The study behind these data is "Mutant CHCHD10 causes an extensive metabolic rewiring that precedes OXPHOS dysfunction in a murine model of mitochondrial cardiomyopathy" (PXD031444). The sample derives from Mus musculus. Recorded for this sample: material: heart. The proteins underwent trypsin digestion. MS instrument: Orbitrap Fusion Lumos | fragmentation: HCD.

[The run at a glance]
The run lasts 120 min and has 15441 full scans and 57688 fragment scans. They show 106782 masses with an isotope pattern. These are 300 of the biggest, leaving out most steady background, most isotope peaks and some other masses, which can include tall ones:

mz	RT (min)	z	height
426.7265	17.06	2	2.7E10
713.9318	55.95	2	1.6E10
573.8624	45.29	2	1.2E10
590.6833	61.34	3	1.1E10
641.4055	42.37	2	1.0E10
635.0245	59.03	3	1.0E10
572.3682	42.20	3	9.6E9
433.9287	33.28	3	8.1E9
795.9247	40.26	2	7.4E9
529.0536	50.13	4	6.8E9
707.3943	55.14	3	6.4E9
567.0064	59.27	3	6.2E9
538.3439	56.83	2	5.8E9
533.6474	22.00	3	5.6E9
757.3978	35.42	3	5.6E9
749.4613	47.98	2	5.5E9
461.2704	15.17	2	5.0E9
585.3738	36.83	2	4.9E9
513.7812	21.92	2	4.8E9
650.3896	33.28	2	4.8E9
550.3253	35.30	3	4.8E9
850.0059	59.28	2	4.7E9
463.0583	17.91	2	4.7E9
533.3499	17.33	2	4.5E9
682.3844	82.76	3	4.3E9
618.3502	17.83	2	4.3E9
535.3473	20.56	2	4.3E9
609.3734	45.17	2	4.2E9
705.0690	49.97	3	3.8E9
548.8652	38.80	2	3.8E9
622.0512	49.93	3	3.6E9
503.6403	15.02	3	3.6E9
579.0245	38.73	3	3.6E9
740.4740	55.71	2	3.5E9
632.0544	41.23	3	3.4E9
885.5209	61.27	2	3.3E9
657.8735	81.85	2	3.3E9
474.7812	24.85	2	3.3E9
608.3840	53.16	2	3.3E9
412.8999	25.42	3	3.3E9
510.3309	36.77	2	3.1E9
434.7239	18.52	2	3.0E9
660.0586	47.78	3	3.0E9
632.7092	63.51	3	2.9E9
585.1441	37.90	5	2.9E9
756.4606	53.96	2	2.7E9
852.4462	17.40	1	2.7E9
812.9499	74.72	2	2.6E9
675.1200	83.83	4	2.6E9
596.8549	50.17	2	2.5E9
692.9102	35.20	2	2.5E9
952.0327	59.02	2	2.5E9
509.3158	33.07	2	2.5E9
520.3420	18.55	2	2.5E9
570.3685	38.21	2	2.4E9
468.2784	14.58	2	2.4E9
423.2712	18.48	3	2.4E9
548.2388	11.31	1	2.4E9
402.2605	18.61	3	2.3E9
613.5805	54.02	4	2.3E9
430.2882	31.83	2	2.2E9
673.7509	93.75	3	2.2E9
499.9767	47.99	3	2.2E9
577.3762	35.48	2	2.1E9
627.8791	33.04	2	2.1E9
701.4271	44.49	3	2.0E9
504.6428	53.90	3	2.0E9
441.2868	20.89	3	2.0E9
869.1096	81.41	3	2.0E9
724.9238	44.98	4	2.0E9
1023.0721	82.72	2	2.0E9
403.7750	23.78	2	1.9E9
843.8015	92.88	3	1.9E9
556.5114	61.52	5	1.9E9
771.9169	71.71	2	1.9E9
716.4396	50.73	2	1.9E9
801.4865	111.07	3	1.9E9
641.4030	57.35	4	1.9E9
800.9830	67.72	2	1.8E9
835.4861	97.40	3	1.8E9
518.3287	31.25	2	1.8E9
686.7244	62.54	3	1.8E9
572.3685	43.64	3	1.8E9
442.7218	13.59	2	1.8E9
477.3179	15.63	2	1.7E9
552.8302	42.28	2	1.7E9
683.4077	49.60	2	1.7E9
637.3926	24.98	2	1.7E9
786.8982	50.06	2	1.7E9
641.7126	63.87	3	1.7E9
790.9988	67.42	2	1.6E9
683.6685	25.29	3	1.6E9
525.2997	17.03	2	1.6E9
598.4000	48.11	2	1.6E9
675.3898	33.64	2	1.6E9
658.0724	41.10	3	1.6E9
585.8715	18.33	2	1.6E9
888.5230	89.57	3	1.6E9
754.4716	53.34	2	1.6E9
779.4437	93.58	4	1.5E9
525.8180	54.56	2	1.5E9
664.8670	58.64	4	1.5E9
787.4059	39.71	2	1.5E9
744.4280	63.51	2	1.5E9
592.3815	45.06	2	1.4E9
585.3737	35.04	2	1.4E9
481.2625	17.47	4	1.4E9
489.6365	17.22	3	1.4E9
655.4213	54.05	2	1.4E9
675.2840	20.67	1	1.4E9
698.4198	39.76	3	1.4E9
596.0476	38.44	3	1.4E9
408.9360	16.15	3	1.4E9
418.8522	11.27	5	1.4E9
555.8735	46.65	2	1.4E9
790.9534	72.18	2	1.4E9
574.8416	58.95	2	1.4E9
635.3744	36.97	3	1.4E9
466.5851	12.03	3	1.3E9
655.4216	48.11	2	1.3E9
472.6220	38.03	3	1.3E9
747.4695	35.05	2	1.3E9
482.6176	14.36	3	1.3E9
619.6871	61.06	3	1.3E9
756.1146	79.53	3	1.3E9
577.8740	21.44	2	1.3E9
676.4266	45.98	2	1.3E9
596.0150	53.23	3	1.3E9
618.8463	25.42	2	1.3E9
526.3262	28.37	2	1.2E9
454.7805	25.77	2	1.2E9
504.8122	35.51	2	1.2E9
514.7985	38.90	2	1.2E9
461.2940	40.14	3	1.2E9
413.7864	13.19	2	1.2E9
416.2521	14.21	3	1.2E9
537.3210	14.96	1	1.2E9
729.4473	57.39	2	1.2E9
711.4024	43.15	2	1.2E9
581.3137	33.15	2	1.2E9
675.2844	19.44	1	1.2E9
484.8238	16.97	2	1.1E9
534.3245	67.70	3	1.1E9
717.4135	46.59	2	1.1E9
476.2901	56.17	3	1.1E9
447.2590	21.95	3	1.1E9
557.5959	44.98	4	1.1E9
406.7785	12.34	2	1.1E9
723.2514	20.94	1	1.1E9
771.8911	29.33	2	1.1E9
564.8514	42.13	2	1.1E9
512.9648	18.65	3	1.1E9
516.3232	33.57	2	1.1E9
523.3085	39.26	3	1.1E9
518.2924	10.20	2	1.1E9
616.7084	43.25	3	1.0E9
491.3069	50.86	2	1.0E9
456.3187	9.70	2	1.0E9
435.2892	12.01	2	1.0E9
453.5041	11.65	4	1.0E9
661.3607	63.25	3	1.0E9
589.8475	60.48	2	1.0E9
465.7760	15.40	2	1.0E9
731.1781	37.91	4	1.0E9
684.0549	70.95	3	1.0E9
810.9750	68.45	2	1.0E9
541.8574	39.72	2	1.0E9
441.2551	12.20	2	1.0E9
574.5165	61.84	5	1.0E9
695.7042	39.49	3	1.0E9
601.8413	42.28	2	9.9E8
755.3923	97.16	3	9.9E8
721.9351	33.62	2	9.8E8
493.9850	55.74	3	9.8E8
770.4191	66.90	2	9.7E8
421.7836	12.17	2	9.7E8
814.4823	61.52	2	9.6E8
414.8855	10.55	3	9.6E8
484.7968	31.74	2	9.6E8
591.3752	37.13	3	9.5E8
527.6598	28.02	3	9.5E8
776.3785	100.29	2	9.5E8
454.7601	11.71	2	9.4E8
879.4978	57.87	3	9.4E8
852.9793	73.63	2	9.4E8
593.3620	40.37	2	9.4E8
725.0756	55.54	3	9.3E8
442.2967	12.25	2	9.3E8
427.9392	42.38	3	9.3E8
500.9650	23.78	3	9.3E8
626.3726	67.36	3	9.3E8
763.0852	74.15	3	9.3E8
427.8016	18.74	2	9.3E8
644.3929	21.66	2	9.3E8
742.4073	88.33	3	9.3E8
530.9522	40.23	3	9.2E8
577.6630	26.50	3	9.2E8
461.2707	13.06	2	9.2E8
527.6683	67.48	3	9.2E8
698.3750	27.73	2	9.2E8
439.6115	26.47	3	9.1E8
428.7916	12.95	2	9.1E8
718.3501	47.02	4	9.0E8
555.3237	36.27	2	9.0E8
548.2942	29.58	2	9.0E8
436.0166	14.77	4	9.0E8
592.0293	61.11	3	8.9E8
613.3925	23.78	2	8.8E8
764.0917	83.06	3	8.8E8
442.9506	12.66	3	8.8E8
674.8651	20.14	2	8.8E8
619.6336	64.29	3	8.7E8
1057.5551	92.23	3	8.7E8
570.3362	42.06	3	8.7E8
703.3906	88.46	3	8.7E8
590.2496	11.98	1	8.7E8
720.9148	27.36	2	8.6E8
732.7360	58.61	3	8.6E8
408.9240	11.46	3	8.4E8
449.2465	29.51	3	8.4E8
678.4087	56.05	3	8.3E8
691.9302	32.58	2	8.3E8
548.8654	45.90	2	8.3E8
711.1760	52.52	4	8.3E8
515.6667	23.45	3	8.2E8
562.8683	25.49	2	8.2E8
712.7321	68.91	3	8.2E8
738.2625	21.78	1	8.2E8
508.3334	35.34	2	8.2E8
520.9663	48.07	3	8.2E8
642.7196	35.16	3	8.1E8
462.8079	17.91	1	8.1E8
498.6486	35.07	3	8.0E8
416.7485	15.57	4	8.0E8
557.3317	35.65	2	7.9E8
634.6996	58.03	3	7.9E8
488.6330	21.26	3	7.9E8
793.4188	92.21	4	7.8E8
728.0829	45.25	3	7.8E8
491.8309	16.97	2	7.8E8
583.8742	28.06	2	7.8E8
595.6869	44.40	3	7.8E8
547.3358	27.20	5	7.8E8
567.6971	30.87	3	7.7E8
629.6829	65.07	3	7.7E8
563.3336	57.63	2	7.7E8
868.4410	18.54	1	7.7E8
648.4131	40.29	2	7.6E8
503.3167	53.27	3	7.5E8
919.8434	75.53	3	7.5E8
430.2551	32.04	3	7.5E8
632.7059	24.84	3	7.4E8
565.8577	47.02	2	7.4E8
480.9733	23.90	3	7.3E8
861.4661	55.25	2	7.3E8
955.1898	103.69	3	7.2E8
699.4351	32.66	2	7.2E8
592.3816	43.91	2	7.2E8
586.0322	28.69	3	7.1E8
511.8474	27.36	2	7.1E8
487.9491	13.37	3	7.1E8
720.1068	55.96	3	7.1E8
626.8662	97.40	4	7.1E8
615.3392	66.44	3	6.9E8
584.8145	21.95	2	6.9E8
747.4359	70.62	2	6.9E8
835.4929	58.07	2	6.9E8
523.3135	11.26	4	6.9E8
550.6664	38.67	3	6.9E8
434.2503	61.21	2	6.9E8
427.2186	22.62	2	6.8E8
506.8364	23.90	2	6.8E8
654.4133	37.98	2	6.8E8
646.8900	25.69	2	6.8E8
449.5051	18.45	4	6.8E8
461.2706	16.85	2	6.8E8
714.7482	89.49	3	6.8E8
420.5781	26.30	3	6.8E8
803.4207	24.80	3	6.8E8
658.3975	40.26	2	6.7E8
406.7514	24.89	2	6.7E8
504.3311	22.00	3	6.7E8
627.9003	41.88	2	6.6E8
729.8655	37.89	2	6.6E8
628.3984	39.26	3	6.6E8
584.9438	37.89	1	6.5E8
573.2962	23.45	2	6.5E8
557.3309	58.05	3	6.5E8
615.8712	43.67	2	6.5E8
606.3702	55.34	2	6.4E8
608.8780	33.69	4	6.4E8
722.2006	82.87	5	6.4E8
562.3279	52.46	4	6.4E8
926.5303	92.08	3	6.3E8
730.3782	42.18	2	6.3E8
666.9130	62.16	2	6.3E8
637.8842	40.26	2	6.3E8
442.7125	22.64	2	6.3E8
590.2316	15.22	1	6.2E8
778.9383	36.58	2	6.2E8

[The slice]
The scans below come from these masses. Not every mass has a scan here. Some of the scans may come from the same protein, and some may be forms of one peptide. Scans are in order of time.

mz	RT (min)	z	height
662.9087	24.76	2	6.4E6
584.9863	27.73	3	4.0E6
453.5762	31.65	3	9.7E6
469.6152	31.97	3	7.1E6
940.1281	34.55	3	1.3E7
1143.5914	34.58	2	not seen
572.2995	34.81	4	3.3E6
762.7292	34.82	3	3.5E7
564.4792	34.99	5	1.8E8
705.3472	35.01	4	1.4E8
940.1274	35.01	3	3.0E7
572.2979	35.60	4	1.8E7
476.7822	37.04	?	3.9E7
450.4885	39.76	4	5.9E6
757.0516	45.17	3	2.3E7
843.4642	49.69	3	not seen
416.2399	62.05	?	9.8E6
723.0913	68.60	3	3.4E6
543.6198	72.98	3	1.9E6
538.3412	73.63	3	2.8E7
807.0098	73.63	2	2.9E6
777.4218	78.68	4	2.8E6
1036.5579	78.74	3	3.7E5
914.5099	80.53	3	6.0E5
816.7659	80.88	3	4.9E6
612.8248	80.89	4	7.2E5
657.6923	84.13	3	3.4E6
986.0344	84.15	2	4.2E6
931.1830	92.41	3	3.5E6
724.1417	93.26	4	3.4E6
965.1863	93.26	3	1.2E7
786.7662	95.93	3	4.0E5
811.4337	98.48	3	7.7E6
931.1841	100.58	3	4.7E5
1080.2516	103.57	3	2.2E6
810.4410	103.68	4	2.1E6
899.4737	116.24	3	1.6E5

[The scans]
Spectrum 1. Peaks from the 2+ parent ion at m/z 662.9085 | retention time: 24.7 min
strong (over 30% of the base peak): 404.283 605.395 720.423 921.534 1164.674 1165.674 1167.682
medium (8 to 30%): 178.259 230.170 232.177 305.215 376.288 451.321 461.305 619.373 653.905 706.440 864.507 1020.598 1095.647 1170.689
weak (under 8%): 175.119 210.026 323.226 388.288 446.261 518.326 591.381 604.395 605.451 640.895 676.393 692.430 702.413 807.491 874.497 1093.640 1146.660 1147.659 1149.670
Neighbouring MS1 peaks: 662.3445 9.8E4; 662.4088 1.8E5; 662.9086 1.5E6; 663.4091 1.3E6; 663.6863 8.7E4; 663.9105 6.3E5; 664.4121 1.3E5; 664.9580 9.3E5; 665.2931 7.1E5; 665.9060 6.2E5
Sequence: [+304.2071]-VGGTTPGK[+304.2071] [very high, 99%]
Peak identities: 305.22 -> intact tag | 376.29 -> a1 | 404.28 -> b1 | 451.32 -> y1 | 461.31 -> b2 | 518.33 -> b3 | 591.38 -> a4 | 605.40 -> y3 | 619.37 -> b4 | 653.91 -> precursor-H2O(2+) | 692.43 -> a5 | 702.41 -> b5-H2O | 706.44 -> y4 | 720.42 -> b5 | 807.49 -> y5 | 864.51 -> y6 | 874.50 -> b7 | 921.53 -> y7

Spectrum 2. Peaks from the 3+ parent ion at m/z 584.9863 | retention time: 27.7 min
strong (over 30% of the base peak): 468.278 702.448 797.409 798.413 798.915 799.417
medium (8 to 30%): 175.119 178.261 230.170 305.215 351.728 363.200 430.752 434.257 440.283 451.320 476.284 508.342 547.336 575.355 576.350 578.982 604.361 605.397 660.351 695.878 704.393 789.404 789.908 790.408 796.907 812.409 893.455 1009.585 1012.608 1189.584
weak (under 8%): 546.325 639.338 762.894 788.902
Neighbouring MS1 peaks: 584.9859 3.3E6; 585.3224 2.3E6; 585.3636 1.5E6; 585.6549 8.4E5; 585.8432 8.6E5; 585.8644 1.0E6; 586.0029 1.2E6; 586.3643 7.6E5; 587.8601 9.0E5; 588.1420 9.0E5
Sequence: [+304.2071]-EIGSSDREVLTSR [very high, 99%]
Peak identities: 175.12 -> y1 | 305.22 -> intact tag | 363.20 -> y3 | 430.75 -> y7(2+) | 434.26 -> b1 | 476.28 -> y4 | 547.34 -> b2 | 575.36 -> y5 | 578.98 -> precursor-H2O(3+) | 604.36 -> b3 | 639.34 -> b9(2+) | 660.35 -> y12(2+) | 695.88 -> b10(2+) | 704.39 -> y6 | 893.46 -> b6 | 1189.58 -> y11-NH3

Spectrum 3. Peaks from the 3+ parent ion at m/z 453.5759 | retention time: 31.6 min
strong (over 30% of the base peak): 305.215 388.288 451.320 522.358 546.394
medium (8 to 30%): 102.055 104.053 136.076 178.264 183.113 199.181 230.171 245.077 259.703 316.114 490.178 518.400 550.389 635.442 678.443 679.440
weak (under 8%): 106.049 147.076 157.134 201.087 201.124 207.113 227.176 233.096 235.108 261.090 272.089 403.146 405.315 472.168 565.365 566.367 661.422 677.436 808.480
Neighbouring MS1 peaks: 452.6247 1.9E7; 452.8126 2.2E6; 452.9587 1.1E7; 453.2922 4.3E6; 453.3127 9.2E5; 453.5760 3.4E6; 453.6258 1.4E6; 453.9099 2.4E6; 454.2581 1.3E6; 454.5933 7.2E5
Sequence: SSDEAYAIAK[+304.2071] [moderate, 80%]
Peak identities: 102.06 -> imm E | 136.08 -> imm Y | 147.08 -> a2 | 272.09 -> b3-H2O | 305.22 -> intact tag | 316.11 -> internal DEA | 403.15 -> internal SDEA | 451.32 -> y1 | 472.17 -> b5-H2O | 490.18 -> b5 | 522.36 -> y2 | 635.44 -> y3

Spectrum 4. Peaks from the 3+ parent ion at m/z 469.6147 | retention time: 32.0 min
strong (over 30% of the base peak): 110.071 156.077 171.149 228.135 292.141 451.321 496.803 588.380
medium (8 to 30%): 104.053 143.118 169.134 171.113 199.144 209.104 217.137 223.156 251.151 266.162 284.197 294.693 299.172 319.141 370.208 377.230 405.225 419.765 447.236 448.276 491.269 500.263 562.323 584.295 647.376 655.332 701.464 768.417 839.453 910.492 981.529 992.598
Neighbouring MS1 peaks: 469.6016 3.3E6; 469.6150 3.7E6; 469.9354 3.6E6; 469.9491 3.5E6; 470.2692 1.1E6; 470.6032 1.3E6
Sequence: IGIMPGHIHK[+304.2071] [very high, 99%]
Peak identities: 104.05 -> imm M | 110.07 -> imm H | 143.12 -> a2 | 171.11 -> b2 | 223.16 -> internal HI-CO | 251.15 -> internal HI | 284.20 -> b3 | 292.14 -> internal PGH | 294.69 -> y2(2+) | 405.23 -> internal PGHI | 419.77 -> y4(2+) | 448.28 -> y5(2+) | 451.32 -> y1 | 496.80 -> y6(2+) | 562.32 -> y7(2+) | 588.38 -> y2 | 647.38 -> y9(2+) | 701.46 -> y3 | 992.60 -> y6

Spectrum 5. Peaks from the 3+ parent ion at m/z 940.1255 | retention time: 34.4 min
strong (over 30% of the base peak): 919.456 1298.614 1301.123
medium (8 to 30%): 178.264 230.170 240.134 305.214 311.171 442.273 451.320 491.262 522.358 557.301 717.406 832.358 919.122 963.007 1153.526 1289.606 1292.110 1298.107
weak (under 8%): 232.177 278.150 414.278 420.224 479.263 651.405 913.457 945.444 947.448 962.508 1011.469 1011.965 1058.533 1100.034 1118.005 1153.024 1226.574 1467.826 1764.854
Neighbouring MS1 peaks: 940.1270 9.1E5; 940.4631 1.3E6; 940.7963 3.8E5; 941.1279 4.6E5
Sequence: [+304.2071]-HDC[+57.0215]DLLREQ[+0.9840]YEEEQESK[+304.2071] picked at isotope +1 [low, 50%]; [+304.2071]-HDC[+57.0215]DLLREQYEEEQ[+0.9840]ESK[+304.2071] picked at isotope +1 [very low, 15%]; [+304.2071]-HDC[+57.0215]DLLREQYEEEQESK[+304.2071] picked at isotope +2 [very low, 15%]
Deamidation and a 13C precursor both add about 1 Da.
Peak identities for the first candidate: 305.21 -> intact tag | 414.28 -> a1 | 442.27 -> b1 | 451.32 -> y1 | 557.30 -> b2 | 832.36 -> b4 | 945.44 -> b5 | 947.45 -> b12(2+) | 1011.97 -> b13(2+) | 1058.53 -> b6

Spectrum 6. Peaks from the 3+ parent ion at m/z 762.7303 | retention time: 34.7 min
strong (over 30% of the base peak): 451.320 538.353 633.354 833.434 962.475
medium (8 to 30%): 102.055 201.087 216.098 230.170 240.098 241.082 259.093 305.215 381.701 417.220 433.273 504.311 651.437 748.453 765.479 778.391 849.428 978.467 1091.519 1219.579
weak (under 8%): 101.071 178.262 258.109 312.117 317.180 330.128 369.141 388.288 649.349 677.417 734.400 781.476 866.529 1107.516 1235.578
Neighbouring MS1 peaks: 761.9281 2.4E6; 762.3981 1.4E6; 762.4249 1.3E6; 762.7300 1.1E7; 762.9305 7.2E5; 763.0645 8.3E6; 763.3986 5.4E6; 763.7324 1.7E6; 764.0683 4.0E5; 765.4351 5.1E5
Sequence: [+304.2071]-QAEEAEEQSNTNLSK[+304.2071] [very high, 99%]
Peak identities: 101.07 -> imm Q | 102.06 -> imm E | 201.09 -> internal AE | 216.10 -> internal QS | 240.10 -> internal EQ-H2O | 241.08 -> internal EE-H2O | 258.11 -> internal EQ | 259.09 -> internal EE | 305.22 -> intact tag | 312.12 -> internal AEE-H2O | 330.13 -> internal AEE | 433.27 -> b1 | 451.32 -> y1 | 504.31 -> b2 | 538.35 -> y2 | 633.35 -> b3 | 651.44 -> y3 | 748.45 -> y4-NH3 | 765.48 -> y4 | 833.43 -> b5 | 866.53 -> y5 | 962.48 -> b6 | 1091.52 -> b7 | 1219.58 -> b8

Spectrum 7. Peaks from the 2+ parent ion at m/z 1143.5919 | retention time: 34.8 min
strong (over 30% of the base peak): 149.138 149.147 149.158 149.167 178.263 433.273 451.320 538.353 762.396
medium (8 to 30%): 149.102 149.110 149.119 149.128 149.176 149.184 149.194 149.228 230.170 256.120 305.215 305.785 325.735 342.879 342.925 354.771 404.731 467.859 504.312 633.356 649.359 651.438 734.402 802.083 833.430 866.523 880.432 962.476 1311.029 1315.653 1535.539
Same neutral mass as scan 6, at another charge and at about the same time. Shared peaks include scan 6's b2, b3, b5, b6, y1, y2, y3 and y5.
Sequence: [+304.2071]-QAEEAEEQSNTNLSK[+304.2071] [very high, 99%]
Peak identities: 305.22 -> intact tag | 433.27 -> b1 | 451.32 -> y1 | 504.31 -> b2 | 538.35 -> y2 | 633.36 -> b3 | 651.44 -> y3 | 734.40 -> a4 | 762.40 -> b4 | 833.43 -> b5 | 866.52 -> y5 | 962.48 -> b6

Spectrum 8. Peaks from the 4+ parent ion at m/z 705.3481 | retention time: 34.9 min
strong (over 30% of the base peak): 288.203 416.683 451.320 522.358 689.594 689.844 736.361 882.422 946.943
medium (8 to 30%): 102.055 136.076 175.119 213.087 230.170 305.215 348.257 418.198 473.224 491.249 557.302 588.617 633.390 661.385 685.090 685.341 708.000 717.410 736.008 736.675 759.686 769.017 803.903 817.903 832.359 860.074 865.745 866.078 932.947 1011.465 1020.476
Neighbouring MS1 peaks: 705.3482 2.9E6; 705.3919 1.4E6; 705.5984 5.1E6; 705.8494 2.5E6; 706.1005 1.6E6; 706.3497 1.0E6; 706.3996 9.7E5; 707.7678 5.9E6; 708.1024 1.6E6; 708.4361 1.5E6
Sequence: [+304.2071]-HDC[+57.0215]DLLREQYEEEQESK[+304.2071] picked at isotope +2 [very high, 98%]
Peak identities: 102.06 -> imm E | 136.08 -> imm Y | 305.22 -> intact tag | 416.68 -> b4(2+) | 451.32 -> y1 | 473.22 -> b5(2+) | 491.25 -> b9(3+) | 557.30 -> b2 | 588.62 -> b11(3+) | 817.90 -> b10(2+) | 832.36 -> b4 | 882.42 -> b11(2+) | 946.94 -> b12(2+) | 1011.47 -> b13(2+)

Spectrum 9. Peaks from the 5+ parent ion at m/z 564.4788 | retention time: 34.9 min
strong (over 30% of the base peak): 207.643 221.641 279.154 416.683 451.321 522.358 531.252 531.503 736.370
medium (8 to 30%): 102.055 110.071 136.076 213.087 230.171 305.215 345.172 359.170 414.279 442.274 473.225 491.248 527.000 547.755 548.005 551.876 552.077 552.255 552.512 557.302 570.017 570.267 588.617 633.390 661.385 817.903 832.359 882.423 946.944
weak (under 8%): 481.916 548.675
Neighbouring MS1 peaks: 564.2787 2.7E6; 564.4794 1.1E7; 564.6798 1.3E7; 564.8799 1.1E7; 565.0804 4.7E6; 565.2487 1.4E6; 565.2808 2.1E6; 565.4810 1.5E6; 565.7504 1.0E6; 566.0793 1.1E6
Sequence: [+304.2071]-HDC[+57.0215]DLLREQYEEEQESK[+304.2071] picked at isotope +2 [moderate, 80%]; [+304.2071]-HDC[+57.0215]DLLREQYEEEQ[+0.9840]ESK[+304.2071] picked at isotope +1 [very low, 15%]
Deamidation and a 13C precursor both add about 1 Da.
Peak identities for the first candidate: 102.06 -> imm E | 110.07 -> imm H | 136.08 -> imm Y | 221.64 -> b1(2+) | 279.15 -> b2(2+) | 305.22 -> intact tag | 359.17 -> b3(2+) | 414.28 -> a1 | 416.68 -> b4(2+) | 442.27 -> b1 | 451.32 -> y1 | 473.23 -> b5(2+) | 491.25 -> b9(3+) | 557.30 -> b2 | 588.62 -> b11(3+) | 736.37 -> b9(2+) | 817.90 -> b10(2+) | 832.36 -> b4 | 882.42 -> b11(2+) | 946.94 -> b12(2+)

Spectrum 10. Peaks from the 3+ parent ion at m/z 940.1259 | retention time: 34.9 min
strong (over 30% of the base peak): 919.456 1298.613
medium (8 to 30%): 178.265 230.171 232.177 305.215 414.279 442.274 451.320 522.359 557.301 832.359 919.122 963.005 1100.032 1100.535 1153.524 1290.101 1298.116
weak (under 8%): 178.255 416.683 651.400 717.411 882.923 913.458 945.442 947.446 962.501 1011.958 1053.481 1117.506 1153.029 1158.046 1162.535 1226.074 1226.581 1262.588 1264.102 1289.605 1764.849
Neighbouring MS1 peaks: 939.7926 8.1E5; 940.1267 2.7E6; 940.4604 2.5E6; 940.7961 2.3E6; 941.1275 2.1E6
Sequence: [+304.2071]-HDC[+57.0215]DLLREQ[+0.9840]YEEEQESK[+304.2071] picked at isotope +1 [moderate, 75%]
Peak identities: 305.22 -> intact tag | 414.28 -> a1 | 416.68 -> b4(2+) | 442.27 -> b1 | 451.32 -> y1 | 557.30 -> b2 | 832.36 -> b4 | 882.92 -> b11(2+) | 945.44 -> b5 | 1011.96 -> b13(2+)

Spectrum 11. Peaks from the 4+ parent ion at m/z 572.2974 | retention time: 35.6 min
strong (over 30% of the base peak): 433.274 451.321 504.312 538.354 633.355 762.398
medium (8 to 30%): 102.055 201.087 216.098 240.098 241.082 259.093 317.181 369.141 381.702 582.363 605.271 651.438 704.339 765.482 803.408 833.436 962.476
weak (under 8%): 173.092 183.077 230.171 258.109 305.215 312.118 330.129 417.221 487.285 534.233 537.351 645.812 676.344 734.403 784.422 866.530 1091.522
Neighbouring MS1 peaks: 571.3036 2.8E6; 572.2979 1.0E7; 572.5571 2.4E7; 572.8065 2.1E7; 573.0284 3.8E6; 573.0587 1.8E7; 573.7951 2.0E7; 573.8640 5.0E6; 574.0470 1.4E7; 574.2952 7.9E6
The same neutral mass as scan 6, at another charge. Recurring here: scan 6's b5, b6, b7, y1, y2, y3, y4 and y5.
Sequence: [+304.2071]-QAEEAEEQSNTNLSK[+304.2071] [very high, 99%]
Peak identities: 102.06 -> imm E | 173.09 -> internal AE-CO | 183.08 -> internal AE-H2O | 201.09 -> internal AE | 216.10 -> internal QS | 240.10 -> internal EQ-H2O | 241.08 -> internal EE-H2O | 258.11 -> internal EQ | 259.09 -> internal EE | 305.22 -> intact tag | 312.12 -> internal AEE-H2O | 330.13 -> internal AEE | 433.27 -> b1 | 451.32 -> y1 | 487.29 -> b2-NH3 | 504.31 -> b2 | 538.35 -> y2 | 633.36 -> b3 | 651.44 -> y3 | 734.40 -> a4 | 762.40 -> b4 | 765.48 -> y4 | 833.44 -> b5 | 866.53 -> y5 | 962.48 -> b6 | 1091.52 -> b7

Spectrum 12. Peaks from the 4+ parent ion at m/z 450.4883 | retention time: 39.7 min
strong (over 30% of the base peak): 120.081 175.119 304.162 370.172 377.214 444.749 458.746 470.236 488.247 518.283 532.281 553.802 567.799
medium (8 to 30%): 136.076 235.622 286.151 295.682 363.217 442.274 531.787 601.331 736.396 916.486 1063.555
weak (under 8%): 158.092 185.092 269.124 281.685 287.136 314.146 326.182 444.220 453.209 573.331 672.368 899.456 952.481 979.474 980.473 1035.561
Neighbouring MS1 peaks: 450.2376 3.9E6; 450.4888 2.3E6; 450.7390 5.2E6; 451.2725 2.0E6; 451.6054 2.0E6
Sequence: [+304.2071]-REYYFAITM[+15.9949]ER [high, 90%]
Peak identities: 120.08 -> imm F | 136.08 -> imm Y | 158.09 -> y1-NH3 | 175.12 -> y1 | 286.15 -> y2-H2O | 287.14 -> y2-NH3 | 295.68 -> b2(2+) | 304.16 -> y2 | 377.21 -> b3(2+) | 458.75 -> b4(2+) | 488.25 -> y4-CH4SO | 532.28 -> b5(2+) | 567.80 -> b6(2+) | 573.33 -> b2-NH3 | 601.33 -> y5-CH4SO | 672.37 -> y6-CH4SO | 736.40 -> b3-NH3 | 899.46 -> b4-NH3 | 916.49 -> b4 | 1035.56 -> a5 | 1063.56 -> b5

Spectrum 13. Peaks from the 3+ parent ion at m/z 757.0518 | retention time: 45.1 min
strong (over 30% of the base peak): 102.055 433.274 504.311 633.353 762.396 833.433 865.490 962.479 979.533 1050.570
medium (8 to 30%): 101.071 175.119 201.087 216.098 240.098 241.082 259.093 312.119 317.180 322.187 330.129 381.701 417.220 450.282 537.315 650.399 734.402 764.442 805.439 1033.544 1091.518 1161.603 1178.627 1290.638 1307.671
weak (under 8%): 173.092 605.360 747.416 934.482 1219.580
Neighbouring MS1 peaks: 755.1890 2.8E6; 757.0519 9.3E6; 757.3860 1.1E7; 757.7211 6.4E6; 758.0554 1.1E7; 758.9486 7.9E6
Sequence: [+304.2071]-QAEEAEEQSN[-17.0265]TNLSK[+304.2071] [very low, 35%]; [+304.2071]-QAEEAEEQSNTN[-17.0265]LSK[+304.2071] [very low, 35%]
These differ only in where the modification sits.
Peak identities for the first candidate: 101.07 -> imm Q | 102.06 -> imm E | 173.09 -> internal AE-CO | 201.09 -> internal AE | 216.10 -> internal QS | 241.08 -> internal EE-H2O | 259.09 -> internal EE | 312.12 -> internal AEE-H2O | 330.13 -> internal AEE | 433.27 -> b1 | 504.31 -> b2 | 605.36 -> a3 | 633.35 -> b3 | 734.40 -> a4 | 762.40 -> b4 | 805.44 -> a5 | 833.43 -> b5 | 934.48 -> a6 | 962.48 -> b6 | 1033.54 -> y7-NH3 | 1050.57 -> y7 | 1091.52 -> b7 | 1161.60 -> y8-NH3 | 1178.63 -> y8 | 1219.58 -> b8 | 1290.64 -> y9-NH3 | 1307.67 -> y9

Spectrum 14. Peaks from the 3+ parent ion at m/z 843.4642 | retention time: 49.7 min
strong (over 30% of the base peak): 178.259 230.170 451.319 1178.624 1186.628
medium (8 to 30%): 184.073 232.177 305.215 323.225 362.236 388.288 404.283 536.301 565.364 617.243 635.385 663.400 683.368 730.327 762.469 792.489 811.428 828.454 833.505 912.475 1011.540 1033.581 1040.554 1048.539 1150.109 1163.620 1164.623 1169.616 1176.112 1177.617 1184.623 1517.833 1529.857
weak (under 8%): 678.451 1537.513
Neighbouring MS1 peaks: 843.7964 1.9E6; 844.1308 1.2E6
Sequence: [+304.2071]-GSSFQTVSALFRENLNK[+304.2071] with a sodium ion in place of a proton (+21.982 Da) (unlocalised) [high, 90%]
Peak identities: 305.22 -> intact tag | 362.24 -> b1 | 451.32 -> y1 | 536.30 -> b3 | 565.36 -> y2 | 678.45 -> y3 | 683.37 -> b4 | 792.49 -> y4 | 811.43 -> b5 | 912.48 -> b6 | 1011.54 -> b7 | 1040.55 -> y15(2+) | 1169.62 -> b9 | 1517.83 -> y10

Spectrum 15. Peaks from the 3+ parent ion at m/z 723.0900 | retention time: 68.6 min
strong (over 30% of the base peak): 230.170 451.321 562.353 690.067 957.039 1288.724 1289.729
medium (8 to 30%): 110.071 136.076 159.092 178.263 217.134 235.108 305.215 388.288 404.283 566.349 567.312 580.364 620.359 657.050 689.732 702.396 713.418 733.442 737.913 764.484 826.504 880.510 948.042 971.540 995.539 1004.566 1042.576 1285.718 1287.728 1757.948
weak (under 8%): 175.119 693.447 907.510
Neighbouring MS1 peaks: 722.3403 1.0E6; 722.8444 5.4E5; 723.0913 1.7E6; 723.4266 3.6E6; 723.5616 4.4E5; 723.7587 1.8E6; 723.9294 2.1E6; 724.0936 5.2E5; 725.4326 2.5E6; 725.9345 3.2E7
Sequence: [+304.2071]-FDK[+304.2071]EFQALEK[+304.2071] [very high, 99%]
Peak identities: 305.22 -> intact tag | 451.32 -> y1 | 562.35 -> y2-H2O | 567.31 -> b2 | 580.36 -> y2 | 693.45 -> y3 | 702.40 -> b6(2+) | 737.91 -> b7(2+) | 764.48 -> y4
Probably co-isolated: [+304.2071]-VSELFDK[+304.2071] [z=2] - 566.35 -> y2 | 620.36 -> b3 | 713.42 -> y3 | 733.44 -> b4 | 826.50 -> y4 | 880.51 -> b5 | 995.54 -> b6 | 1042.58 -> y6

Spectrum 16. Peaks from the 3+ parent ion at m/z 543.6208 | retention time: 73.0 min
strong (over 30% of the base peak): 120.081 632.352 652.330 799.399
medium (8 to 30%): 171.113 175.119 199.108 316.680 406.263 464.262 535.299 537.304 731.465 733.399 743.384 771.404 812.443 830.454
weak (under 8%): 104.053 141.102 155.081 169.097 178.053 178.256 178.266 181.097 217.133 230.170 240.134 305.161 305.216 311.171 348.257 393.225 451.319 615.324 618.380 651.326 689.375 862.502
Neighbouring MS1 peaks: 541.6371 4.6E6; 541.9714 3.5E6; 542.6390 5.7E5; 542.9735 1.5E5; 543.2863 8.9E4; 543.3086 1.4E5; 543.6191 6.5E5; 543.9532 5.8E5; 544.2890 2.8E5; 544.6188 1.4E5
Sequence: [+304.2071]-TMDFPTPAAAFR [very high, 99%]
Peak identities: 104.05 -> imm M | 120.08 -> imm F | 141.10 -> internal PA-CO | 169.10 -> internal PA | 171.11 -> internal PT-CO | 175.12 -> y1 | 181.10 -> internal PT-H2O | 199.11 -> internal PT | 240.13 -> internal PAA | 305.16 -> y2-NH3 | 305.22 -> intact tag | 311.17 -> internal PAAA | 316.68 -> y6(2+) | 393.23 -> y3 | 406.26 -> b1 | 464.26 -> y4 | 535.30 -> y5 | 537.30 -> b2 | 615.32 -> y6-NH3 | 632.35 -> y6 | 652.33 -> b3 | 733.40 -> y7 | 771.40 -> a4 | 799.40 -> b4 | 812.44 -> y8-H2O | 830.45 -> y8

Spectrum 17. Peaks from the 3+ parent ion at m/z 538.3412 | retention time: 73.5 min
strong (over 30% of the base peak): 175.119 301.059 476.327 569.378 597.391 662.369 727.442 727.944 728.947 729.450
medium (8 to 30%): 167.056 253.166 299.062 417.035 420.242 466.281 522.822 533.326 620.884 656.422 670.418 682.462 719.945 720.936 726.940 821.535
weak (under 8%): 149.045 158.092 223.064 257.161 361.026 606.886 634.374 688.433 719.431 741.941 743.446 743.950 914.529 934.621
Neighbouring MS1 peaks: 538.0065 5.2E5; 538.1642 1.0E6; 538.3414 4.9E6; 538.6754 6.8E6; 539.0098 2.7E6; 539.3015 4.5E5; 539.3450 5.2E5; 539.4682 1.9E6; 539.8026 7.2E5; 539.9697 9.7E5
Sequence: [+304.2071]-DLEIRIPVVVR [very high, 99%]
Peak identities: 158.09 -> y1-NH3 | 175.12 -> y1 | 257.16 -> y2-NH3 | 420.24 -> b1 | 466.28 -> b5(2+) | 476.33 -> y8(2+) | 522.82 -> b6(2+) | 533.33 -> b2 | 569.38 -> y5 | 597.39 -> y10(2+) | 620.88 -> b8(2+) | 634.37 -> a3 | 662.37 -> b3 | 670.42 -> b9(2+) | 682.46 -> y6 | 719.95 -> b10(2+) | 821.54 -> y7-NH3 | 914.53 -> b5-NH3 | 934.62 -> y8-NH3

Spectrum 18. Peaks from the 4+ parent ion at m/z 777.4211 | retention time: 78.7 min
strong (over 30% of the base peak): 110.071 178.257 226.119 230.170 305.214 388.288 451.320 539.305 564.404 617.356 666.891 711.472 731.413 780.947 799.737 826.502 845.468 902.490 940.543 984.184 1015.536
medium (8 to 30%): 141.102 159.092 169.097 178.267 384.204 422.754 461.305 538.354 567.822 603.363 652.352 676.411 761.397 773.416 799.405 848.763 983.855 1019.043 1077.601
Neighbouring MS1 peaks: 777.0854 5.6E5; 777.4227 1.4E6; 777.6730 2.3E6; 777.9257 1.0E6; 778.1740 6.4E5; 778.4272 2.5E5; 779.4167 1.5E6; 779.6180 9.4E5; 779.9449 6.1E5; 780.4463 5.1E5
Sequence: [+304.2071]-GRLYPWGVVEVENPEHNDFLK[+304.2071] [very high, 99%]
Peak identities: 110.07 -> imm H | 159.09 -> imm W | 305.21 -> intact tag | 451.32 -> y1 | 564.40 -> y2 | 567.82 -> b7(2+) | 617.36 -> b8(2+) | 652.35 -> y8(2+) | 666.89 -> b9(2+) | 711.47 -> y3 | 731.41 -> b10(2+) | 780.95 -> b11(2+) | 799.41 -> b18(3+) | 799.74 -> b18(3+) M+1 | 826.50 -> y4 | 845.47 -> b12(2+) | 902.49 -> b13(2+) | 940.54 -> y5 | 1015.54 -> b15(2+)

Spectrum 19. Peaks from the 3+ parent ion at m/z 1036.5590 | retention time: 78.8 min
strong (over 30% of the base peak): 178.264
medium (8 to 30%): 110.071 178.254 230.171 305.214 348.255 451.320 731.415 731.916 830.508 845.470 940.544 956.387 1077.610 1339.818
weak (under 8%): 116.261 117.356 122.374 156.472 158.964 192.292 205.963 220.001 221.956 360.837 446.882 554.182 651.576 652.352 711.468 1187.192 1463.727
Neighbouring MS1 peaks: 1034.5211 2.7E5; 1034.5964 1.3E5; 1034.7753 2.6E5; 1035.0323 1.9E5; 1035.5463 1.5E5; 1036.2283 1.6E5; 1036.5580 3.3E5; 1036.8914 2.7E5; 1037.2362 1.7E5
Sequence: [+304.2071]-GRLYPWGVVEVENPEHNDFLK[+304.2071] picked at isotope +1 [high, 85%]
Peak identities: 110.07 -> imm H | 305.21 -> intact tag | 451.32 -> y1 | 652.35 -> y8(2+) | 711.47 -> y3 | 731.42 -> b10(2+) | 731.92 -> b10(2+) M+1 | 845.47 -> b12(2+) | 940.54 -> y5 | 1077.61 -> b6

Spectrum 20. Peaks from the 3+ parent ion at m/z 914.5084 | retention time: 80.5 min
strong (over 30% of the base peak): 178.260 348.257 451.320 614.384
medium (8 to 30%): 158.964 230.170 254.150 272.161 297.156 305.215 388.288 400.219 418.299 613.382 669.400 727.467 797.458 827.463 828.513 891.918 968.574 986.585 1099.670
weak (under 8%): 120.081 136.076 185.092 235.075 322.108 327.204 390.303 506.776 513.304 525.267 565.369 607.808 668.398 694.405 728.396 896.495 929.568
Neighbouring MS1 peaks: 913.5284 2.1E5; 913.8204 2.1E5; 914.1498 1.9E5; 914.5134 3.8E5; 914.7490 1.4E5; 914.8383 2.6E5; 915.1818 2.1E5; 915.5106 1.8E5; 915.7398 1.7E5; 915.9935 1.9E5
Sequence: ISALQSAGVVVSM[+15.9949]SPAQLGTTIYK[+304.2071] [moderate, 80%]; ISALQSAGVVVSMSP[+15.9949]AQLGTTIYK[+304.2071] [very low, 5%]
These differ only in where the modification sits.
Peak identities for the first candidate: 136.08 -> imm Y | 185.09 -> internal SP | 235.08 -> internal SM[+15.9949] | 254.15 -> b3-H2O | 272.16 -> b3 | 297.16 -> internal PAQ | 305.22 -> intact tag | 322.11 -> internal SM[+15.9949]S | 327.20 -> internal AGVV | 400.22 -> internal SALQ | 451.32 -> y1 | 513.30 -> b5 | 614.38 -> y2 | 727.47 -> y3 | 728.40 -> b8 | 827.46 -> b9 | 828.51 -> y4 | 929.57 -> y5 | 968.57 -> y6-H2O | 986.59 -> y6 | 1099.67 -> y7

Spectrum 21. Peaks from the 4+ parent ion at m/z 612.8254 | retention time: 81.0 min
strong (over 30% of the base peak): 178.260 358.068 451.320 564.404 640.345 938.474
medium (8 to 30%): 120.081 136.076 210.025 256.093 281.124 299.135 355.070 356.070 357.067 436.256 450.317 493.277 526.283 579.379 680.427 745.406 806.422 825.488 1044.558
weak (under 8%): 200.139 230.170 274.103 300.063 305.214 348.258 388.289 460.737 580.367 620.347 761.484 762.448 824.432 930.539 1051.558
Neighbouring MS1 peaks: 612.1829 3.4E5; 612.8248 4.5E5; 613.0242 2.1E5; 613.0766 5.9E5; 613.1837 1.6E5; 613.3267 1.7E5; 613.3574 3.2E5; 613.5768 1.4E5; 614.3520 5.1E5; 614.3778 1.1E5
Sequence: [+304.2071]-MGFPSNIVDSAAENM[+15.9949]IK[+304.2071] [very high, 99%]
Peak identities: 120.08 -> imm F | 256.09 -> internal DSA-H2O | 274.10 -> internal DSA | 281.12 -> internal PSN-H2O | 299.14 -> internal PSN | 305.21 -> intact tag | 436.26 -> b1 | 451.32 -> y1 | 493.28 -> b2 | 564.40 -> y2 | 640.35 -> b3 | 761.48 -> y4-CH4SO | 806.42 -> b5-H2O | 824.43 -> b5 | 825.49 -> y4 | 938.47 -> b6 | 1051.56 -> b7

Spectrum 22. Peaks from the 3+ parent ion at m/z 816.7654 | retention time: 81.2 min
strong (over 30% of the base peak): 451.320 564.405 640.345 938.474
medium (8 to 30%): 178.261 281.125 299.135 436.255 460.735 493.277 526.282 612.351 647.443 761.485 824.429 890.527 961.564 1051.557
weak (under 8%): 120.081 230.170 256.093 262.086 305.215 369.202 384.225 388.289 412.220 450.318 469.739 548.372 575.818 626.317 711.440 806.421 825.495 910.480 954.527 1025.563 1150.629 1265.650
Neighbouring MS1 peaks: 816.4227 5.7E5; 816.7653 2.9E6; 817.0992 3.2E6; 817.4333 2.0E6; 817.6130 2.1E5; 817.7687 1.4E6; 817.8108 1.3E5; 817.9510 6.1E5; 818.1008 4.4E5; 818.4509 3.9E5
Same neutral mass as scan 21, in a different charge state and at about the same time. Recurring here: scan 21's b1, b2, b3, b5, b6, b7, y1 and y2.
Sequence: [+304.2071]-MGFPSNIVDSAAENM[+15.9949]IK[+304.2071] [very high, 99%]
Peak identities: 120.08 -> imm F | 262.09 -> internal NM[+15.9949] | 281.13 -> internal PSN-H2O | 299.14 -> internal PSN | 305.22 -> intact tag | 412.22 -> internal PSNI | 436.26 -> b1 | 451.32 -> y1 | 493.28 -> b2 | 564.41 -> y2 | 612.35 -> a3 | 626.32 -> internal PSNIVD | 640.35 -> b3 | 647.44 -> y3-CH4SO | 711.44 -> y3 | 761.49 -> y4-CH4SO | 806.42 -> b5-H2O | 824.43 -> b5 | 890.53 -> y5-CH4SO | 910.48 -> a6 | 938.47 -> b6 | 954.53 -> y5 | 961.56 -> y6-CH4SO | 1025.56 -> y6 | 1051.56 -> b7 | 1150.63 -> b8 | 1265.65 -> b9

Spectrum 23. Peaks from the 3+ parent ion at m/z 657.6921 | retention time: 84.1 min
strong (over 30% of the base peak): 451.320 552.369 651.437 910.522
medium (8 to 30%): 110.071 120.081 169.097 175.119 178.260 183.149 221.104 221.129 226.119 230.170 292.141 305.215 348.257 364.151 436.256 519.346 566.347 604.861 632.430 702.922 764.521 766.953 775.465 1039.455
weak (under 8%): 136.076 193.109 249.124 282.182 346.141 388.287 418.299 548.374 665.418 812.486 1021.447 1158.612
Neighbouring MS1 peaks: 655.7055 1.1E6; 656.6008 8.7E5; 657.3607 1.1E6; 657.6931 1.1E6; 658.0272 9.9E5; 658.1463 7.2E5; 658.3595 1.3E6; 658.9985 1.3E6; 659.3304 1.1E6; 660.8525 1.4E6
Sequence: TFDTFC[+57.0215]PLGPALVTK[+304.2071] [very high, 99%]
Peak identities: 120.08 -> imm F | 169.10 -> internal PA | 221.13 -> a2 | 226.12 -> internal GPA | 249.12 -> b2 | 282.18 -> internal PAL | 305.22 -> intact tag | 346.14 -> b3-H2O | 364.15 -> b3 | 436.26 -> internal PLGPA | 451.32 -> y1 | 552.37 -> y2 | 651.44 -> y3 | 764.52 -> y4 | 1021.45 -> b9-H2O | 1039.46 -> b9

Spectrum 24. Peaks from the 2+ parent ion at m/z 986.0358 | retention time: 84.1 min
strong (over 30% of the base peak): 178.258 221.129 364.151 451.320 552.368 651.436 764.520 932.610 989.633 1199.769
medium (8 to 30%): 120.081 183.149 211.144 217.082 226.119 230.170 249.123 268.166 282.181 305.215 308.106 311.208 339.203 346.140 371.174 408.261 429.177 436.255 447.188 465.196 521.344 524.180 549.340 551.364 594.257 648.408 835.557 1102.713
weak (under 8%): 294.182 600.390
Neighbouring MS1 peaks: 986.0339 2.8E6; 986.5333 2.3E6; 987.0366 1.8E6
The same neutral mass as scan 23, at another charge and at about the same time. Recurring here: that scan's b2, b3, y1, y2, y3 and y4.
Sequence: TFDTFC[+57.0215]PLGPALVTK[+304.2071] [very high, 99%]
Peak identities: 120.08 -> imm F | 183.15 -> internal PL-CO | 211.14 -> internal PL | 217.08 -> internal DT | 221.13 -> a2 | 226.12 -> internal GPA | 249.12 -> b2 | 268.17 -> internal PLG | 282.18 -> internal PAL | 305.22 -> intact tag | 308.11 -> internal FC[+57.0215] | 339.20 -> internal LGPA | 346.14 -> b3-H2O | 364.15 -> b3 | 371.17 -> internal C[+57.0215]PL | 436.26 -> internal PLGPA | 447.19 -> b4-H2O | 451.32 -> y1 | 465.20 -> b4 | 524.18 -> internal DTFC[+57.0215] | 549.34 -> internal PLGPAL | 552.37 -> y2 | 594.26 -> b5-H2O | 600.39 -> y9(2+) | 651.44 -> y3 | 764.52 -> y4 | 835.56 -> y5 | 932.61 -> y6 | 989.63 -> y7 | 1102.71 -> y8 | 1199.77 -> y9

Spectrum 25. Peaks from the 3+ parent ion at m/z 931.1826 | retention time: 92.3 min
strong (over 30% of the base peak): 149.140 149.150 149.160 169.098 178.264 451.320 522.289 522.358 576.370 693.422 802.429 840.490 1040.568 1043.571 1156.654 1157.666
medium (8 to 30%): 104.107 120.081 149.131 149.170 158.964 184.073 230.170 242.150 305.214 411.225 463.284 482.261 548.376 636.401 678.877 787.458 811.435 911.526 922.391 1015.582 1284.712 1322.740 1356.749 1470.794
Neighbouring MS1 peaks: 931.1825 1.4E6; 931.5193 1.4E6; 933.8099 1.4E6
Sequence: [+304.2071]-GTLED[-18.0106]QIISANPLLEAFGNAK[+304.2071] [low, 60%]; [+304.2071]-GTLE[-18.0106]DQIISANPLLEAFGNAK[+304.2071] [very low, 30%]
These differ only in where the modification sits.
Peak identities for the first candidate: 120.08 -> imm F | 242.15 -> internal QI | 305.21 -> intact tag | 451.32 -> y1 | 463.28 -> b2 | 522.36 -> y2 | 548.38 -> a3 | 576.37 -> b3 | 636.40 -> y3 | 693.42 -> y4 | 802.43 -> b5 | 840.49 -> y5 | 911.53 -> y6 | 1015.58 -> a7 | 1040.57 -> y7 | 1043.57 -> b7 | 1156.65 -> b8 | 1157.67 -> b8 M+1

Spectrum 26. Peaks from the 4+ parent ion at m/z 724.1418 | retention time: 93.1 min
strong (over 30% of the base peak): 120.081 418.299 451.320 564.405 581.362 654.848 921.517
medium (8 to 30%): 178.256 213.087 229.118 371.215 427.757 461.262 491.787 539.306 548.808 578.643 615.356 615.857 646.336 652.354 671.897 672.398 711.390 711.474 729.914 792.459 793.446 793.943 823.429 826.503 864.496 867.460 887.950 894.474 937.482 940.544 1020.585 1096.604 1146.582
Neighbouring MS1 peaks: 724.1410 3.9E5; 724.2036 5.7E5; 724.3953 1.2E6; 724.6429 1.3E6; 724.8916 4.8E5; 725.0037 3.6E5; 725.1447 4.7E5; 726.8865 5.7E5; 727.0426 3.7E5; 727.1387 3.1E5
Relative to scan 18, the neutral mass is about 213.12 Da lighter. Recurring here: scan 18's y1, y2, y3, y4, y5 and y8(2+).
Sequence: [+304.2071]-LYPWGVVEVENPEHNDFLK[+304.2071] [very high, 99%]
Peak identities: 120.08 -> imm F | 229.12 -> internal VE | 418.30 -> b1 | 451.32 -> y1 | 539.31 -> y6(2+) | 564.41 -> y2 | 581.36 -> b2 | 652.35 -> y8(2+) | 711.47 -> y3 | 823.43 -> y11(2+) | 826.50 -> y4 | 864.50 -> b4 | 887.95 -> y12(2+) | 921.52 -> b5 | 937.48 -> y13(2+) | 940.54 -> y5 | 1020.59 -> b6

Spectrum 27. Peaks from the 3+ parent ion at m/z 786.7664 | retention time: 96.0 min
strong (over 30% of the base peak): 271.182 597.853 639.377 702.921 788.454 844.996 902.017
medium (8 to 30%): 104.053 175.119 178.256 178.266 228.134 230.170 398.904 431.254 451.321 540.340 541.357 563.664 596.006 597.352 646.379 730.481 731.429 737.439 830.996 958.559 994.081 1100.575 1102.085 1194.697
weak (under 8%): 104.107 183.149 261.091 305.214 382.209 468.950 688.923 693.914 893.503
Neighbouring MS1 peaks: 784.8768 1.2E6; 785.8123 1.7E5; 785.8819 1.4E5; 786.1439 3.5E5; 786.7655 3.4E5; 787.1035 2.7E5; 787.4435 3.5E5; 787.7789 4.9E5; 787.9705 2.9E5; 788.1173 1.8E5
Sequence: [+304.2071]-ALLQMVEVAGAAEDDPLRR [low, 50%]
Peak identities: 104.05 -> imm M | 175.12 -> y1 | 271.18 -> y4(2+) | 305.21 -> intact tag | 541.36 -> y4 | 730.48 -> b4

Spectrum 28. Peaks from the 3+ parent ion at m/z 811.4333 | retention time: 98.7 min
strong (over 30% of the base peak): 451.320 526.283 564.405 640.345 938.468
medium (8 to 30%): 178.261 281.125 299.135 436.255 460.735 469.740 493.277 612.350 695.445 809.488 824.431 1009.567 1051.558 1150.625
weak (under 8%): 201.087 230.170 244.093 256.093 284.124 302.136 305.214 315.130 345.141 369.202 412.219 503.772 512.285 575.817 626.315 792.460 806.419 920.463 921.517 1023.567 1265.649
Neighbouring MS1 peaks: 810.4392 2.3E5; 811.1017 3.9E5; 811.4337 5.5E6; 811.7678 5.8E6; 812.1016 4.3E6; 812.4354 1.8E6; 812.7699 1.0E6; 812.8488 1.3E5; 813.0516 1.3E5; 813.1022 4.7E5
Against scan 21, this peptide measures about 15.99 Da lighter. The peaks in common include that scan's b1, b2, b3, b5, b6, b7, y1 and y2. Moved by the same mass: scan 21's y4 to 809.49.
Sequence: [+304.2071]-MGFPSNIVDSAAENMIK[+304.2071] [very high, 99%]
Peak identities: 201.09 -> internal AE | 244.09 -> internal EN | 281.13 -> internal PSN-H2O | 284.12 -> internal VDS-H2O | 299.14 -> internal PSN | 302.14 -> internal VDS | 305.21 -> intact tag | 315.13 -> internal AEN | 345.14 -> internal DSAA | 412.22 -> internal PSNI | 436.26 -> b1 | 451.32 -> y1 | 493.28 -> b2 | 564.41 -> y2 | 612.35 -> a3 | 626.32 -> internal PSNIVD | 640.35 -> b3 | 695.45 -> y3 | 792.46 -> y4-NH3 | 806.42 -> b5-H2O | 809.49 -> y4 | 824.43 -> b5 | 920.46 -> b6-H2O | 938.47 -> b6 | 1009.57 -> y6 | 1023.57 -> a7 | 1051.56 -> b7 | 1150.63 -> b8 | 1265.65 -> b9

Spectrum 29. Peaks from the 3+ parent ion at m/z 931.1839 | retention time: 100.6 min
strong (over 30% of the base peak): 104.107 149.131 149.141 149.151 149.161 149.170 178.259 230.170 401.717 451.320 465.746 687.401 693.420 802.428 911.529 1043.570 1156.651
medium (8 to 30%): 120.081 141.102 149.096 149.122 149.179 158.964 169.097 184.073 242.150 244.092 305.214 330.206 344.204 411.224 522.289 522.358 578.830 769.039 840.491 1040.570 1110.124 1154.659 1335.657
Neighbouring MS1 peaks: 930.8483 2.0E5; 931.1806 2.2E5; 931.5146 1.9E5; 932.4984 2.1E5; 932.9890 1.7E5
Sequence: [+304.2071]-GT[-18.0106]LEDQIISANPLLEAFGNAK[+304.2071] [low, 50%]; [+304.2071]-GTLE[-18.0106]DQIISANPLLEAFGNAK[+304.2071] [very low, 35%]
These differ only in where the modification sits.
Peak identities for the first candidate: 120.08 -> imm F | 305.21 -> intact tag | 451.32 -> y1 | 522.36 -> y2 | 687.40 -> b4 | 693.42 -> y4 | 802.43 -> b5 | 840.49 -> y5 | 911.53 -> y6 | 1040.57 -> y7 | 1043.57 -> b7 | 1156.65 -> b8

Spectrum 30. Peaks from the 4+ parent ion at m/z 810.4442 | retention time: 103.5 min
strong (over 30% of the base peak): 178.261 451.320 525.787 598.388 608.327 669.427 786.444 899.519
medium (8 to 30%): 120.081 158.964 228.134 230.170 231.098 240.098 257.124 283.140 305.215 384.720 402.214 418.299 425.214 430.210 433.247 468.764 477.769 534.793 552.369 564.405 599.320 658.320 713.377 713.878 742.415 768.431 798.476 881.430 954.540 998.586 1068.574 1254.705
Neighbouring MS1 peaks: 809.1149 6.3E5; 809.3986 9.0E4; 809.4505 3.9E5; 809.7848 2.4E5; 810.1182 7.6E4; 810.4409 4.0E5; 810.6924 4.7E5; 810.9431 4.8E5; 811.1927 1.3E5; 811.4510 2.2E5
Sequence: [+304.2071]-LH[+15.9949]GGTPANFLDVGGGATVQQVTEAFK[+304.2071] [very low, 35%]
Peak identities: 120.08 -> imm F | 228.13 -> internal VQ | 231.10 -> internal TE | 257.12 -> internal QQ | 283.14 -> internal PAN | 305.22 -> intact tag | 384.72 -> b5-H2O(2+) | 418.30 -> b1 | 430.21 -> internal PANF | 433.25 -> b6-H2O(2+) | 451.32 -> y1 | 468.76 -> b7-H2O(2+) | 477.77 -> b7(2+) | 525.79 -> b8-H2O(2+) | 534.79 -> b8(2+) | 598.39 -> y2 | 599.32 -> b9-H2O(2+) | 608.33 -> b9(2+) | 658.32 -> internal PANFLD | 669.43 -> y3 | 713.38 -> b11-H2O(2+) | 713.88 -> b11-H2O(2+) M+1 | 768.43 -> b5-H2O | 786.44 -> b5 | 798.48 -> y4 | 899.52 -> y5 | 954.54 -> b7 | 998.59 -> y6 | 1068.57 -> b8 | 1254.71 -> y8

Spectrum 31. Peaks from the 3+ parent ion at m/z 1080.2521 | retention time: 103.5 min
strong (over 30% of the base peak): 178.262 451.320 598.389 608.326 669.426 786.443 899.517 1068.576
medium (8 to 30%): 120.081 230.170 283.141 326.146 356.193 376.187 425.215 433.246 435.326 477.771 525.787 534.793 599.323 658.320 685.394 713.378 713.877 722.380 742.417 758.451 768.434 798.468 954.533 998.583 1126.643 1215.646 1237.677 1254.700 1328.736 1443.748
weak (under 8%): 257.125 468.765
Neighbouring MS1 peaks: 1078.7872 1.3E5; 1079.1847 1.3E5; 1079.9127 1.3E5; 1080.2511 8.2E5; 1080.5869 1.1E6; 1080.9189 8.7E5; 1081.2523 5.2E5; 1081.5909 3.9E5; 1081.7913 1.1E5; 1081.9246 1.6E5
Sequence: [+304.2071]-LH[+15.9949]GGTPANFLDVGGGATVQQVTEAFK[+304.2071] [moderate, 70%]
Peak identities: 120.08 -> imm F | 257.13 -> internal QQ | 283.14 -> internal PAN | 356.19 -> internal VQQ | 376.19 -> internal FLD | 433.25 -> b6-H2O(2+) | 451.32 -> y1 | 468.77 -> b7-H2O(2+) | 477.77 -> b7(2+) | 525.79 -> b8-H2O(2+) | 534.79 -> b8(2+) | 598.39 -> y2 | 599.32 -> b9-H2O(2+) | 608.33 -> b9(2+) | 658.32 -> internal PANFLD | 669.43 -> y3 | 685.39 -> b4 | 713.38 -> b11-H2O(2+) | 713.88 -> b11-H2O(2+) M+1 | 722.38 -> b11(2+) | 758.45 -> a5 | 768.43 -> b5-H2O | 786.44 -> b5 | 798.47 -> y4 | 899.52 -> y5 | 954.53 -> b7 | 998.58 -> y6 | 1068.58 -> b8 | 1126.64 -> y7 | 1215.65 -> b9 | 1237.68 -> y8-NH3 | 1254.70 -> y8 | 1328.74 -> b10 | 1443.75 -> b11

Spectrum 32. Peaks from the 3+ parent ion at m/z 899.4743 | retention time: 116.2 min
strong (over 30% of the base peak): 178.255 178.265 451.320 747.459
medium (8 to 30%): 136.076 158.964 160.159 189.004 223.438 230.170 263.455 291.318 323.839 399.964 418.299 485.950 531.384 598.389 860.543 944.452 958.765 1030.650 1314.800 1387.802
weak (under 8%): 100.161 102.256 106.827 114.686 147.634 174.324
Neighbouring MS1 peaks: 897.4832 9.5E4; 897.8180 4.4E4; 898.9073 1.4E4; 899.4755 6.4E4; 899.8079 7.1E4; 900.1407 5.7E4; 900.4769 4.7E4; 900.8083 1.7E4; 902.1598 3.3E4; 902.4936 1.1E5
Sequence: [+304.2071]-LLTDILGIEDYNGDM[+15.9949]DFK[+304.2071] [high, 90%]
Peak identities: 136.08 -> imm Y | 418.30 -> b1 | 451.32 -> y1 | 531.38 -> b2 | 598.39 -> y2 | 747.46 -> b4 | 860.54 -> b5 | 1030.65 -> b7 | 1387.80 -> b10

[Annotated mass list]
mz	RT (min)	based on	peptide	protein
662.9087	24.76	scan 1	[+304.2071]-VGGTTPGK[+304.2071]	Suclg1
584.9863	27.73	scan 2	[+304.2071]-EIGSSDREVLTSR	Pnpt1
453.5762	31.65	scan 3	SSDEAYAIAK[+304.2071] (uncertain)	Sucla2, if the peptide is right
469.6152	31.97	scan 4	IGIMPGHIHK[+304.2071]	Suclg1
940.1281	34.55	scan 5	[+304.2071]-HDC[+57.0215]DLLREQ[+0.9840]YEEEQESK[+304.2071] picked at isotope +1 (uncertain)	Myh2
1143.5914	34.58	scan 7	[+304.2071]-QAEEAEEQSNTNLSK[+304.2071]	Myh2
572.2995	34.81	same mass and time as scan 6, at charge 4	[+304.2071]-QAEEAEEQSNTNLSK[+304.2071]	Myh2
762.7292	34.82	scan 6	[+304.2071]-QAEEAEEQSNTNLSK[+304.2071]	Myh2
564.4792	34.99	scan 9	[+304.2071]-HDC[+57.0215]DLLREQYEEEQESK[+304.2071] picked at isotope +2 (uncertain)	Myh2
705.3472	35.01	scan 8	[+304.2071]-HDC[+57.0215]DLLREQYEEEQESK[+304.2071] picked at isotope +2	Myh2
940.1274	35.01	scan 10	[+304.2071]-HDC[+57.0215]DLLREQ[+0.9840]YEEEQESK[+304.2071] picked at isotope +1 (uncertain)	Myh2, if the peptide is right
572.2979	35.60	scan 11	[+304.2071]-QAEEAEEQSNTNLSK[+304.2071]	Myh2
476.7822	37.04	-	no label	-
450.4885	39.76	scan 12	[+304.2071]-REYYFAITM[+15.9949]ER	Sucla2
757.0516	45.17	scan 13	[+304.2071]-QAEEAEEQSN[-17.0265]TNLSK[+304.2071] (only a guess)	Myh2, if the peptide is right
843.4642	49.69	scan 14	[+304.2071]-GSSFQTVSALFRENLNK[+304.2071] plus a sodium ion in place of a proton (+21.982 Da), site not determined	Myh2 (or a close relative)
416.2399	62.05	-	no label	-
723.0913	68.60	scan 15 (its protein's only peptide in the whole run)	[+304.2071]-FDK[+304.2071]EFQALEK[+304.2071]	Nap1l5 (rests on one peptide)
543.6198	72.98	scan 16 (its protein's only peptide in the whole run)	[+304.2071]-TMDFPTPAAAFR	Nfu1 (rests on one peptide)
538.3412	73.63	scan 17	[+304.2071]-DLEIRIPVVVR	Sucla2
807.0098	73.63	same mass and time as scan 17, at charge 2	[+304.2071]-DLEIRIPVVVR	Sucla2
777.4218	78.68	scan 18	[+304.2071]-GRLYPWGVVEVENPEHNDFLK[+304.2071]	Septin2
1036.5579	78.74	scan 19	[+304.2071]-GRLYPWGVVEVENPEHNDFLK[+304.2071] picked at isotope +1	Septin2
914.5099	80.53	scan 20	ISALQSAGVVVSM[+15.9949]SPAQLGTTIYK[+304.2071] (site uncertain)	Suclg1
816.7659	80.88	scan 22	[+304.2071]-MGFPSNIVDSAAENM[+15.9949]IK[+304.2071]	Sucla2
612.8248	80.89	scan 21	[+304.2071]-MGFPSNIVDSAAENM[+15.9949]IK[+304.2071]	Sucla2
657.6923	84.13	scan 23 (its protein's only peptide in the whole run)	TFDTFC[+57.0215]PLGPALVTK[+304.2071]	Fahd2a (rests on one peptide)
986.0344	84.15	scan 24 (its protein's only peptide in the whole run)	TFDTFC[+57.0215]PLGPALVTK[+304.2071]	Fahd2a (rests on one peptide)
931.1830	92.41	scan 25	[+304.2071]-GTLED[-18.0106]QIISANPLLEAFGNAK[+304.2071] (site uncertain)	Myh2 (or a close relative)
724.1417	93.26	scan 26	[+304.2071]-LYPWGVVEVENPEHNDFLK[+304.2071]	Septin2
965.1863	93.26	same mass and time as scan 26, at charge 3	[+304.2071]-LYPWGVVEVENPEHNDFLK[+304.2071]	Septin2
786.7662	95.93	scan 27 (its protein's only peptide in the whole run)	[+304.2071]-ALLQMVEVAGAAEDDPLRR (only a guess)	Slc4a2, if the peptide is right (rests on one peptide)
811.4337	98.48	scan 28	[+304.2071]-MGFPSNIVDSAAENMIK[+304.2071]	Sucla2
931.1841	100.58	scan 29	[+304.2071]-GT[-18.0106]LEDQIISANPLLEAFGNAK[+304.2071] (site uncertain)	Myh2 (or a close relative)
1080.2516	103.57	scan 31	[+304.2071]-LH[+15.9949]GGTPANFLDVGGGATVQQVTEAFK[+304.2071] (uncertain)	Sucla2, if the peptide is right
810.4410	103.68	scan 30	[+304.2071]-LH[+15.9949]GGTPANFLDVGGGATVQQVTEAFK[+304.2071] (only a guess)	Sucla2, if the peptide is right
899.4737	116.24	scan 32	[+304.2071]-LLTDILGIEDYNGDM[+15.9949]DFK[+304.2071]	Pnpt1

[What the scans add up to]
- Scans 1, 4 and 20: 3 peptides of Succinate--CoA ligase [ADP/GDP-forming] subunit alpha, mitochondrial (Suclg1, Q9WUM5). These scans cover residues 83-90, 183-192 and 315-338 of its 346 residues.
- Scans 2 and 32: 2 peptides of Polyribonucleotide nucleotidyltransferase 1, mitochondrial (Pnpt1, Q8K1R3). These scans cover residues 120-132 and 529-546 of its 783 residues.
- Scans 5, 6, 7, 8, 9, 11, 14, 25 and 29: 4 peptides of Myosin-2 (Myh2, G3UW82). These scans cover residues 217-237, 648-664, 1345-1361 and 1888-1902 of its 1942 residues. 2 of the peptides could also come from a close relative. Scans 10 and 13 may belong here too.
- Scans 12, 17, 21, 22 and 28: 3 peptides of Succinate--CoA ligase [ADP-forming] subunit beta, mitochondrial (Sucla2, Q9Z2I9). These scans cover residues 165-175, 226-242 and 397-407 of its 463 residues. Scans 3, 30 and 31 may belong here too.
- Scans 18, 19 and 26: 2 peptides of Septin-2 (Septin2, P42208). These scans cover residues 255-275 of its 361 residues.